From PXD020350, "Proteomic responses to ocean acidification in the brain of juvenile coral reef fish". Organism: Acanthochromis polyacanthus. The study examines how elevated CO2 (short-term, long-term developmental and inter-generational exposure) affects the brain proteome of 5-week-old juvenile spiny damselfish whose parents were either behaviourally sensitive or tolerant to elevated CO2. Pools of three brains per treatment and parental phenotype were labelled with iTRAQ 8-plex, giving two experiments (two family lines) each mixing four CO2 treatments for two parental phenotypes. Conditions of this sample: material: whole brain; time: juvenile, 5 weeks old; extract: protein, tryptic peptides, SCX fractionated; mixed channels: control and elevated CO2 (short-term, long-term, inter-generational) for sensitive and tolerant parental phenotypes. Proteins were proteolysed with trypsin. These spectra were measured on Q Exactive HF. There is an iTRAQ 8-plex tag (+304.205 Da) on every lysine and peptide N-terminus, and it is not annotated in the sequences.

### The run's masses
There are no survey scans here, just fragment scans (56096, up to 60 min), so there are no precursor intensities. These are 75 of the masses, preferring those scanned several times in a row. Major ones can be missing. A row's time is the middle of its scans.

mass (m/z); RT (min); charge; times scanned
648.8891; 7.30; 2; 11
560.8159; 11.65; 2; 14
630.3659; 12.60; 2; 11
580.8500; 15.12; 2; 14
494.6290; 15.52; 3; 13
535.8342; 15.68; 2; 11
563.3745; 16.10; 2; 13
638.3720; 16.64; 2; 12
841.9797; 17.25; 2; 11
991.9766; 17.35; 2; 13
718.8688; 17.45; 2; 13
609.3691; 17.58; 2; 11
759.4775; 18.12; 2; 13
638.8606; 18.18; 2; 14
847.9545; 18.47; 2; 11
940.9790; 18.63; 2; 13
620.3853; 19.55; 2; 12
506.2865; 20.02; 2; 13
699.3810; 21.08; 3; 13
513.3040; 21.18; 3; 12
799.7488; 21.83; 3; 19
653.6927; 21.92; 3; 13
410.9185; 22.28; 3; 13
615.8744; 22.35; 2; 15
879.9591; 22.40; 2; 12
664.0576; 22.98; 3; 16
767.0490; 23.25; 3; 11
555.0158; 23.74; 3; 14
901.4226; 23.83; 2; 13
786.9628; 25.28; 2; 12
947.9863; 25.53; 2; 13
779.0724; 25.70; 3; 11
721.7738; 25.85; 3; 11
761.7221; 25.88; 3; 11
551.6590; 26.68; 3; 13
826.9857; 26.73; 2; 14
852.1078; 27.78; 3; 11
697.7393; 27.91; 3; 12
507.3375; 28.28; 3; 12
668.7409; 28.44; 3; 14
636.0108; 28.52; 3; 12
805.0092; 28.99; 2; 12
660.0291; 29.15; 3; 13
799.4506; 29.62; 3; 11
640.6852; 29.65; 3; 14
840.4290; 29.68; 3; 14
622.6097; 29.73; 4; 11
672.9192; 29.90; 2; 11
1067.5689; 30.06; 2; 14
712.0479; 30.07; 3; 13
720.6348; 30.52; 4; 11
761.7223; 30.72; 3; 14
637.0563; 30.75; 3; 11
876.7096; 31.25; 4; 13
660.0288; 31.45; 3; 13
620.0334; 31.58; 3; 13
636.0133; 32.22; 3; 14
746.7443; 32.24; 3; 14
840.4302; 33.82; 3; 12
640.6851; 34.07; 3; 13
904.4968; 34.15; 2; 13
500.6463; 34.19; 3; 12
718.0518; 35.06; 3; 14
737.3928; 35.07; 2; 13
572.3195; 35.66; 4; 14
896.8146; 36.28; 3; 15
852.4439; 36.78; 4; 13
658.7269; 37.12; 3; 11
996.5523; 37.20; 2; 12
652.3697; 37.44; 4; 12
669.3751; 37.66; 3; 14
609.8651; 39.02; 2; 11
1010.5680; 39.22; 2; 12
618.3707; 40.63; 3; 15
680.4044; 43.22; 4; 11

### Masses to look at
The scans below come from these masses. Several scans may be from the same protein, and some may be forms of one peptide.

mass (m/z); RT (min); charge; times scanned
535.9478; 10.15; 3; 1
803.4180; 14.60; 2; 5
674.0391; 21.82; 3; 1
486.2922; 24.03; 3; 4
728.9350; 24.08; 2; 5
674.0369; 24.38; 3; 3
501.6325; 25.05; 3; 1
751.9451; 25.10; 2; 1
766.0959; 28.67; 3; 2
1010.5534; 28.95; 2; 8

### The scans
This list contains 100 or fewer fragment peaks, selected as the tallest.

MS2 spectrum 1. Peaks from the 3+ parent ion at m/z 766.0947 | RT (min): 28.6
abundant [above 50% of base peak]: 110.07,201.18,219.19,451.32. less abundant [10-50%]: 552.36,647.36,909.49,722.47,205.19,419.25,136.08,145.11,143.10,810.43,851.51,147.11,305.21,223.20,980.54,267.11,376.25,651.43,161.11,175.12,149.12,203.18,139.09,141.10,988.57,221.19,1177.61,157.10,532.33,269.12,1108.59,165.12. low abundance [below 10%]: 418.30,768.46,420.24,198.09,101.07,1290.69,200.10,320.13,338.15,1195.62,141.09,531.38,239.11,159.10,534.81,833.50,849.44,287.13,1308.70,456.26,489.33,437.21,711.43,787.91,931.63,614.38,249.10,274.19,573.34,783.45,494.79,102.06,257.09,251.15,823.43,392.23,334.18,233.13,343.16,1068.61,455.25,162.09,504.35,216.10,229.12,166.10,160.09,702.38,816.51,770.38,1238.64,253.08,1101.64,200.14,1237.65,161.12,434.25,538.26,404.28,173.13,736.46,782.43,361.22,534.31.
Best match: NIDYVAQSIHEAVTK [0.99]
Protein: Aspartate aminotransferase (A0A3Q1H9V7)
Peak annotations:
immonium Q	101.07
immonium E	102.06
immonium H	110.07
immonium Y	136.08
internal QS-H2O	198.09
internal AQ	200.10
internal QS	216.10
internal ID	229.12
internal HE-CO	239.11
internal HE-H2O	249.10
internal IH	251.15
internal HE	267.11
internal AQS-H2O	269.12
internal AQS	287.13
tag ion	305.21
internal HEA-H2O	320.13
internal YVA	334.18
internal HEA	338.15
b1	419.25
internal HEAV	437.21
y1	451.32
y6^2	494.79
a2	504.35
b2	532.33
y2	552.36
b3	647.36
y3	651.43
y4	722.47
a4	782.43
b11^2	787.91
b4	810.43
b12^2	823.43
y5-H2O	833.50
y5	851.51
b5	909.49
b6	980.54
y6	988.57
y7	1101.64
b7	1108.59
b8-H2O	1177.61
b8	1195.62
b9-H2O	1290.69
b9	1308.70

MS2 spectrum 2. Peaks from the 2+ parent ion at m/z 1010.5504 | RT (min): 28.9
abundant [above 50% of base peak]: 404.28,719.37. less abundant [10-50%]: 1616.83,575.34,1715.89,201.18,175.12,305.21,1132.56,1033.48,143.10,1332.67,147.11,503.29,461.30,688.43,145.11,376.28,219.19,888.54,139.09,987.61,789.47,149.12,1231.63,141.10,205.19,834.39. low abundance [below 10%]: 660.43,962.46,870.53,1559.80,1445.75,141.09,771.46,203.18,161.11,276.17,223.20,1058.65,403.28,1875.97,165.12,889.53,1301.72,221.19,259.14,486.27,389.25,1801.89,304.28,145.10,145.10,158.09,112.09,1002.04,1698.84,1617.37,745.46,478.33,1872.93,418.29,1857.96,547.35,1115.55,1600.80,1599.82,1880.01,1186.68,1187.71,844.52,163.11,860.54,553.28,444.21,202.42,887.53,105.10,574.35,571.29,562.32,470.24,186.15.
Best match: VGNLTVVAQDSENLTR [0.99]
Protein: Aspartate aminotransferase (A0A3Q1H9V7)
Peak annotations:
immonium R-NH3	112.09
y1-NH3	158.09
y1	175.12
y2-NH3	259.14
y2	276.17
tag ion	305.21
a1	376.28
y3	389.25
b1	404.28
internal SENL	444.21
b2	461.30
y4-NH3	486.27
y4	503.29
a3	547.35
b3	575.34
a4	660.43
b4	688.43
y6	719.37
b5-H2O	771.46
b5	789.47
y7	834.39
a6	860.54
b6-H2O	870.53
b6	888.54
y8	962.46
b7	987.61
precursor-NH3^2	1002.04
y9	1033.48
b8	1058.65
y10	1132.56
y11	1231.63
b10	1301.72
y12	1332.67
y13	1445.75
y14	1559.80
y15-NH3	1599.82
y15	1616.83

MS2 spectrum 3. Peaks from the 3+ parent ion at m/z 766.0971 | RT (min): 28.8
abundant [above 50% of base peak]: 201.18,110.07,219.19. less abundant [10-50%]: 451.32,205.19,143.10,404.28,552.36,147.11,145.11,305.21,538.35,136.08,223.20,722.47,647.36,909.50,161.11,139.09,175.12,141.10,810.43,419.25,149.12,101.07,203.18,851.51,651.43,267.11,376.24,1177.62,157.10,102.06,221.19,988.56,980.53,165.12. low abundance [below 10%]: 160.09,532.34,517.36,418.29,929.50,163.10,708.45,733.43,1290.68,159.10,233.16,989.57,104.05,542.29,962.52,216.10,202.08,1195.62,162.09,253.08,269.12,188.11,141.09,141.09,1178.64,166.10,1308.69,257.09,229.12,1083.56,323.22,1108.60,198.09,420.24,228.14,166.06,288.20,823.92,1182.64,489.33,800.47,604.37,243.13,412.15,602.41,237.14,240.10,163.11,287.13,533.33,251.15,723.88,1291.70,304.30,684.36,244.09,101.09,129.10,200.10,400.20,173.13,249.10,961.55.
The same precursor as scan 1 and at about the same time. Recurring here: scan 1's b8, b9, y1, y2, y3, y4, y5 and y6.
Best match: NIDYVAQSIHEAVTK [0.99]
Protein: Aspartate aminotransferase (A0A3Q1H9V7)
Peak annotations:
immonium Q	101.07
immonium E	102.06
immonium H	110.07
immonium Y	136.08
internal AQS-H2O	269.12
internal AQS	287.13
tag ion	305.21
b1	419.25
y1	451.32
b2	532.34
y2	552.36
b3	647.36
y3	651.43
y4	722.47
b4	810.43
y5	851.51
b5	909.50
b6-H2O	962.52
b6	980.53
y6	988.56
b7	1108.60
b8-H2O	1177.62
b8	1195.62
b9-H2O	1290.68
b9	1308.69

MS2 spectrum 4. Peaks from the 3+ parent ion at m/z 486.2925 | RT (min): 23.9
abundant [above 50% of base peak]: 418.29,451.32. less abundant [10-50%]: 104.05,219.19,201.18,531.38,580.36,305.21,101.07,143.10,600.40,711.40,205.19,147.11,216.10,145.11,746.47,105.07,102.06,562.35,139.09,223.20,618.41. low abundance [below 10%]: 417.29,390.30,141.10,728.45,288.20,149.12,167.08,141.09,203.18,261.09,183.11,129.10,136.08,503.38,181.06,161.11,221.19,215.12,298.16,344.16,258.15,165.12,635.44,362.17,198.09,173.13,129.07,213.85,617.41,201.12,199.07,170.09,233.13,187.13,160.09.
Best match: ILSQMEK [0.99]
Protein: Aspartate aminotransferase (A0A3Q1H9V7)
Peak annotations:
immonium Q	101.07
immonium E	102.06
immonium M	104.05
internal LS-CO	173.13
internal LS-H2O	183.11
internal SQ-H2O	198.09
internal LS	201.12
internal SQ	216.10
internal ME	261.09
tag ion	305.21
a1	390.30
b1	418.29
y1	451.32
a2	503.38
b2	531.38
y2-H2O	562.35
y2	580.36
b3-H2O	600.40
b3	618.41
y3	711.40
b4-H2O	728.45
b4	746.47

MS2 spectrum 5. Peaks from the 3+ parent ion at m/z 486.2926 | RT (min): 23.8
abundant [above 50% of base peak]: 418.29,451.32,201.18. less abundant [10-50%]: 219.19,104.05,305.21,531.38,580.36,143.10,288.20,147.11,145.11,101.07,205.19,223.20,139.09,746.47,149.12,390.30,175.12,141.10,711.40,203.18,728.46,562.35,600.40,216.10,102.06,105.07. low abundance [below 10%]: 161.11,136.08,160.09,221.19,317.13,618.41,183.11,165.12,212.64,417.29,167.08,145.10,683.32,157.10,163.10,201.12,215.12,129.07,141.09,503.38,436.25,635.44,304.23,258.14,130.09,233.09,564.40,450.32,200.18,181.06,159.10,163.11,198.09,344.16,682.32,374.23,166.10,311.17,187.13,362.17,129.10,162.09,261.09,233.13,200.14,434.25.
Same precursor as scan 4 and at about the same time. Recurring here: scan 4's b1, b2, b3, b4, y1, y2 and y3.
Best match: ILSQMEK [0.99]
Protein: Aspartate aminotransferase (A0A3Q1H9V7)
Peak annotations:
immonium Q	101.07
immonium E	102.06
immonium M	104.05
tag ion	305.21
a1	390.30
b1	418.29
y1	451.32
a2	503.38
b2	531.38
y2-H2O	562.35
y2	580.36
b3-H2O	600.40
b3	618.41
y3	711.40
b4-H2O	728.46
b4	746.47

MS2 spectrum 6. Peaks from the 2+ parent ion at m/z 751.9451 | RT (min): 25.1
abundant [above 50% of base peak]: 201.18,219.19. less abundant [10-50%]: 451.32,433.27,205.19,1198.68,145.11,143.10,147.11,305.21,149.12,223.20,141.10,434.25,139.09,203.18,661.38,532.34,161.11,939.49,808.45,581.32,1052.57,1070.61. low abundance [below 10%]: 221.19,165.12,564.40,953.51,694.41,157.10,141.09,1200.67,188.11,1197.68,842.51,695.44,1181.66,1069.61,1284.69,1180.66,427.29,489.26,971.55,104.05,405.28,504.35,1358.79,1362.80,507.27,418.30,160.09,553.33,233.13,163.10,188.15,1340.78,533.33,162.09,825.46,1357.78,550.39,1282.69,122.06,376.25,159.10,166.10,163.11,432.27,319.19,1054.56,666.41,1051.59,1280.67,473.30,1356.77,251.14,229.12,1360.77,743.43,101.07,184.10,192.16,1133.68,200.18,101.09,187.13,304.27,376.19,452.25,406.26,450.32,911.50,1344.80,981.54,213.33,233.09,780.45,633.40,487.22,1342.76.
Best match: QVEFMIK [0.99]
Protein: Aspartate aminotransferase (A0A3Q1H9V7)
Peak annotations:
immonium Q	101.07
immonium M	104.05
tag ion	305.21
a1	405.28
b1	433.27
y1	451.32
a2	504.35
b2	532.34
y2	564.40
a3	633.40
b3	661.38
y3	695.44
precursor-NH3^2	743.43
a4	780.45
b4	808.45
y4	842.51
b5	939.49
y5	971.55
b6	1052.57
y6	1070.61

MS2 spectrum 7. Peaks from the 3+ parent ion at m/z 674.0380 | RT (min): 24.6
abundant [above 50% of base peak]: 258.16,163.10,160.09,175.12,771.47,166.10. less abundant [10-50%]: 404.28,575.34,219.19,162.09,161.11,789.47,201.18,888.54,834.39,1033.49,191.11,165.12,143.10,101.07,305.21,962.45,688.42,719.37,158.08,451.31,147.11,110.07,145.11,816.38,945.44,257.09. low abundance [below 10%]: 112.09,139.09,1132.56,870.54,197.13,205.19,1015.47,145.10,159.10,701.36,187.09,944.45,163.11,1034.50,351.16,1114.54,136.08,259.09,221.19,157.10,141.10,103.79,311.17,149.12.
Same neutral mass as scan 2, in a different charge state, but 4 min earlier. Shared peaks include that scan's b5, b6, y1, y6, y7, y8, y9 and y10.
Best match: VGNLTVVAQDSENLTR [0.99]
Protein: Aspartate aminotransferase (A0A3Q1H9V7)
Peak annotations:
immonium Q	101.07
immonium R-NH3	112.09
y1	175.12
y2-H2O	258.16
tag ion	305.21
b1	404.28
b3	575.34
b4	688.42
y6-H2O	701.36
y6	719.37
b5-H2O	771.47
b5	789.47
y7-H2O	816.38
y7	834.39
b6-H2O	870.54
b6	888.54
y8-H2O	944.45
y8-NH3	945.44
y8	962.45
y9-H2O	1015.47
y9	1033.49
y10-H2O	1114.54
y10	1132.56

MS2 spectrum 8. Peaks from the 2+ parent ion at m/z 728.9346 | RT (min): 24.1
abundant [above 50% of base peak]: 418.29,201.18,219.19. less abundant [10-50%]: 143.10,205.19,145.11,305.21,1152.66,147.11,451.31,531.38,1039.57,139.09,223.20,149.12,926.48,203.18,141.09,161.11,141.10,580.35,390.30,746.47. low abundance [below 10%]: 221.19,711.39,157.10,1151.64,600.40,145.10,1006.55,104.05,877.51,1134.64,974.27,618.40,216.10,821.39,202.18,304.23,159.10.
Same neutral mass as scan 4, at another charge and at about the same time. Recurring here: scan 4's b1, b2, b3, b4, y1, y2 and y3.
Best match: ILSQMEK [0.99]
Protein: Aspartate aminotransferase (A0A3Q1H9V7)
Peak annotations:
immonium M	104.05
tag ion	305.21
a1	390.30
b1	418.29
y1	451.31
b2	531.38
y2	580.35
b3-H2O	600.40
b3	618.40
y3	711.39
b4	746.47
b5	877.51
y5	926.48
b6	1006.55
y6	1039.57

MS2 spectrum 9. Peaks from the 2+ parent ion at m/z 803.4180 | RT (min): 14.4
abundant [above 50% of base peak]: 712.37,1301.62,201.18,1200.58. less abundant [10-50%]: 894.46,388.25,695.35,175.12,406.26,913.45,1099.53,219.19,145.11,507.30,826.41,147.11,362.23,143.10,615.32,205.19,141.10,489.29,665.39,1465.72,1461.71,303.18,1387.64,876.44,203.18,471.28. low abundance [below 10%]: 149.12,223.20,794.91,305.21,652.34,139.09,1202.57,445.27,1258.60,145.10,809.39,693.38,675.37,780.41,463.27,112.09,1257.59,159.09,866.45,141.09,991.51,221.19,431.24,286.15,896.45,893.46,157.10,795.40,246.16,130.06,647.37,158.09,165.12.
Best match: TTWSNPPSQGAR [0.99]
Protein: Aspartate aminotransferase (A0A3Q1H9V7)
Peak annotations:
immonium R-NH3	112.09
y1-NH3	158.09
immonium W	159.09
y1	175.12
y2	246.16
y3-NH3	286.15
y3	303.18
tag ion	305.21
b1	406.26
y4	431.24
b2-H2O	489.29
b2	507.30
y6	615.32
a3	665.39
b3-H2O	675.37
b3	693.38
y7-NH3	695.35
y7	712.37
b4	780.41
precursor-NH3^2	794.91
y8-NH3	809.39
y8	826.41
b5-H2O	876.44
b5	894.46
y9	913.45
b6	991.51
y10	1099.53
y11	1200.58

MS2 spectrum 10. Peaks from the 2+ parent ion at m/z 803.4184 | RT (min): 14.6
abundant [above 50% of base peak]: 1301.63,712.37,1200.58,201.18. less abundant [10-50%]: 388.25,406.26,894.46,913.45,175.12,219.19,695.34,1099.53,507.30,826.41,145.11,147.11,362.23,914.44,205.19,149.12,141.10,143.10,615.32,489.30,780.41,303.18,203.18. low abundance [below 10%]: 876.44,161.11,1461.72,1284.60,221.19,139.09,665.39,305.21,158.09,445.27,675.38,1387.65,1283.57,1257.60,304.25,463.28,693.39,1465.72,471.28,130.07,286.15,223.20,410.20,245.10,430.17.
Same precursor as scan 9 and at about the same time. Recurring here: scan 9's y1, y3, y6, y7, y8, y9, y10 and y11.
Best match: TTWSNPPSQGAR [0.99]
Protein: Aspartate aminotransferase (A0A3Q1H9V7)
Peak annotations:
y1-NH3	158.09
y1	175.12
y3-NH3	286.15
y3	303.18
tag ion	305.21
b1	406.26
internal PPSQ	410.20
b2-H2O	489.30
b2	507.30
y6	615.32
a3	665.39
b3-H2O	675.38
b3	693.39
y7-NH3	695.34
y7	712.37
b4	780.41
y8	826.41
b5-H2O	876.44
b5	894.46
y9	913.45
y10	1099.53
y11	1200.58

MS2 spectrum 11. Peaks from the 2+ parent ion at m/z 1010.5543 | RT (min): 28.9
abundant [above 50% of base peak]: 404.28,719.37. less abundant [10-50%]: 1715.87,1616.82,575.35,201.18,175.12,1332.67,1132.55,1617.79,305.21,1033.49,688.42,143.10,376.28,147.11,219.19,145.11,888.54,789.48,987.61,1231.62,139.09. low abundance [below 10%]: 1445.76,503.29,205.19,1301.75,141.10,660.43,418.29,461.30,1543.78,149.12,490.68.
The same neutral mass as scan 7, in a different charge state, but 4 min later. Shared peaks include scan 7's b3, b4, b5, b6, y1, y6, y9 and y10.
Best match: VGNLTVVAQDSENLTR [0.99]
Protein: Aspartate aminotransferase (A0A3Q1H9V7)
Peak annotations:
y1	175.12
tag ion	305.21
a1	376.28
b1	404.28
b2	461.30
y4	503.29
b3	575.35
a4	660.43
b4	688.42
y6	719.37
b5	789.48
b6	888.54
b7	987.61
y9	1033.49
y10	1132.55
y11	1231.62
b10	1301.75
y12	1332.67
y13	1445.76
y15	1616.82

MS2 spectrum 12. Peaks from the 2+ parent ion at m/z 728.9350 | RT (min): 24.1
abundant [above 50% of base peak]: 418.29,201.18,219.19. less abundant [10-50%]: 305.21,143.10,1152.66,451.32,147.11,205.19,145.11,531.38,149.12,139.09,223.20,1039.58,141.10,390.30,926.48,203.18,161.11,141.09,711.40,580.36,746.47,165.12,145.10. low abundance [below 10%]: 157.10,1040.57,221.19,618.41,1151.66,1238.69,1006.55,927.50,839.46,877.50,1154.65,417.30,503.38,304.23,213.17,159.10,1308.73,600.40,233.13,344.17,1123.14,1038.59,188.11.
Same neutral mass as scan 4, at another charge and at about the same time. Recurring here: that scan's b1, b2, b3, b4, y1, y2 and y3.
Best match: ILSQMEK [0.99]
Protein: Aspartate aminotransferase (A0A3Q1H9V7)
Peak annotations:
tag ion	305.21
a1	390.30
b1	418.29
y1	451.32
a2	503.38
b2	531.38
y2	580.36
b3-H2O	600.40
b3	618.41
y3	711.40
b4	746.47
y4	839.46
b5	877.50
y5	926.48
b6	1006.55
y6	1039.58

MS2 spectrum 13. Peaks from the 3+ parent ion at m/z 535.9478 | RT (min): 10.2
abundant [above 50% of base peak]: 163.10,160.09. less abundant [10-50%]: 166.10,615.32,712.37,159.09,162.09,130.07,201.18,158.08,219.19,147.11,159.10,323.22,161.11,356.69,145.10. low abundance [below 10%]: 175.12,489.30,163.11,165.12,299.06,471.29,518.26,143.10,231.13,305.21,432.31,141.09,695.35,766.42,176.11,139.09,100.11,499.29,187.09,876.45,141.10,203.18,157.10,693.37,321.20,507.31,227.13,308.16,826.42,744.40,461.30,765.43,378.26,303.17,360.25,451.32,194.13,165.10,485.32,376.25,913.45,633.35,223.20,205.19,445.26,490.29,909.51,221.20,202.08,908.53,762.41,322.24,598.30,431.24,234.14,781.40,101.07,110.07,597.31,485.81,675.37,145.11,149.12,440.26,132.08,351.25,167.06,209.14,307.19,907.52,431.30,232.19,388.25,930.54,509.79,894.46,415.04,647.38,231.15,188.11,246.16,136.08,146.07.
The same neutral mass as scan 9, in a different charge state, but 4 min earlier. Recurring here: scan 9's y1, y2, y3, y4, y6, y7, y8 and y9.
Best match: TTWSNPPSQGAR [0.99]
Protein: Aspartate aminotransferase (A0A3Q1H9V7)
Peak annotations:
immonium Q	101.07
immonium W	159.09
y1	175.12
y2	246.16
y3	303.17
tag ion	305.21
y6^2	308.16
y7^2	356.69
a1	378.26
y4	431.24
b2-H2O	489.30
b2	507.31
y5	518.26
y6-H2O	597.31
y6-NH3	598.30
y6	615.32
b3-H2O	675.37
y7-NH3	695.35
y7	712.37
b4-H2O	762.41
y8	826.42
b5-H2O	876.45
b5	894.46
y9	913.45

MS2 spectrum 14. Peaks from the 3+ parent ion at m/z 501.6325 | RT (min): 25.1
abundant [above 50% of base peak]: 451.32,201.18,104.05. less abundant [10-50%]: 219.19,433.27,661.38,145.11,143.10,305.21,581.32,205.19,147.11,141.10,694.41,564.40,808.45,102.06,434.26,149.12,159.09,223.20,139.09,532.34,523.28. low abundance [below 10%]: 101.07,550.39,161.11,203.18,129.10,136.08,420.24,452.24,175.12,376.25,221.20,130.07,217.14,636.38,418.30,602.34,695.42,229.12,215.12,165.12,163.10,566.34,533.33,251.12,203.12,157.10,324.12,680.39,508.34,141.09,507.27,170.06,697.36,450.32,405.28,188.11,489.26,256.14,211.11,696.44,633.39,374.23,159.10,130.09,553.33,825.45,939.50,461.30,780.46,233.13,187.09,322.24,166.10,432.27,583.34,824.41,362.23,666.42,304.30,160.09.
The same neutral mass as scan 6, in a different charge state and at about the same time. Recurring here: that scan's b1, b2, b3, b4, b5, y1 and y2.
Best match: QVEFMIK [0.99]
Protein: Aspartate aminotransferase (A0A3Q1H9V7)
Peak annotations:
immonium Q	101.07
immonium E	102.06
immonium M	104.05
tag ion	305.21
a1	405.28
b1	433.27
y1	451.32
b2	532.34
y2	564.40
a3	633.39
b3	661.38
a4	780.46
b4	808.45
b5	939.50

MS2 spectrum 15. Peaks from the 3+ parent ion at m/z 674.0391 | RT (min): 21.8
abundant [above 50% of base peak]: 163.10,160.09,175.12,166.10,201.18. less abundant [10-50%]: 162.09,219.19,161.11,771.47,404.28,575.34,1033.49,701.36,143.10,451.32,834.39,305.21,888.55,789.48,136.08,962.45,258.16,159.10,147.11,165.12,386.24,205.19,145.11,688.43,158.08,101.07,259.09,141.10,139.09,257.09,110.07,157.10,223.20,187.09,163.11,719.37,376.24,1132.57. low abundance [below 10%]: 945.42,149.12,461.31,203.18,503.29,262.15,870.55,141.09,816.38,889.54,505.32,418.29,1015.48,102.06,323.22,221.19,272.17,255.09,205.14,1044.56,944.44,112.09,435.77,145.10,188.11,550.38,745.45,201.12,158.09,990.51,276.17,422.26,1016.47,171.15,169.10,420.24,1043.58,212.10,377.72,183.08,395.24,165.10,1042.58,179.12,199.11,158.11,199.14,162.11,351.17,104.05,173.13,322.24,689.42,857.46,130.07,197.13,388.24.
Same neutral mass as scan 11, in a different charge state, but 7 min earlier. Recurring here: scan 11's b4, b5, b6, y1, y4, y6, y9 and y10.
Best match: VGNLTVVAQDSENLTR [0.99]
Protein: Aspartate aminotransferase (A0A3Q1H9V7)
Peak annotations:
immonium Q	101.07
immonium E	102.06
immonium R-NH3	112.09
y1-NH3	158.09
y1	175.12
y2-H2O	258.16
y2	276.17
tag ion	305.21
b1	404.28
b2	461.31
y4	503.29
b3	575.34
b4	688.43
y6-H2O	701.36
y6	719.37
b5-H2O	771.47
b5	789.48
y7-H2O	816.38
y7	834.39
b6	888.55
y8-H2O	944.44
y8-NH3	945.42
y8	962.45
y9-H2O	1015.48
y9-NH3	1016.47
y9	1033.49
y10	1132.57

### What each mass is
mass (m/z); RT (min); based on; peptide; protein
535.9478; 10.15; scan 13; TTWSNPPSQGAR; Aspartate aminotransferase (A0A3Q1H9V7)
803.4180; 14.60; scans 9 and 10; TTWSNPPSQGAR; Aspartate aminotransferase (A0A3Q1H9V7)
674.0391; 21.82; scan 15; VGNLTVVAQDSENLTR; Aspartate aminotransferase (A0A3Q1H9V7)
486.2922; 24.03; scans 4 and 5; ILSQMEK; Aspartate aminotransferase (A0A3Q1H9V7)
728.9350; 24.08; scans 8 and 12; ILSQMEK; Aspartate aminotransferase (A0A3Q1H9V7)
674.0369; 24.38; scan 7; VGNLTVVAQDSENLTR; Aspartate aminotransferase (A0A3Q1H9V7)
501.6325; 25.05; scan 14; QVEFMIK; Aspartate aminotransferase (A0A3Q1H9V7)
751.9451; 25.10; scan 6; QVEFMIK; Aspartate aminotransferase (A0A3Q1H9V7)
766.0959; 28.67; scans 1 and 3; NIDYVAQSIHEAVTK; Aspartate aminotransferase (A0A3Q1H9V7)
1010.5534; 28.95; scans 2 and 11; VGNLTVVAQDSENLTR; Aspartate aminotransferase (A0A3Q1H9V7)

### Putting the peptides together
- Scans 1, 2, 3, 4, 5, 6, 7, 8, 9, 10, 11, 12, 13, 14 and 15: 5 peptides of Aspartate aminotransferase (A0A3Q1H9V7). These scans cover residues 265-287, 291-302, 367-373 and 394-408 of its 410 residues.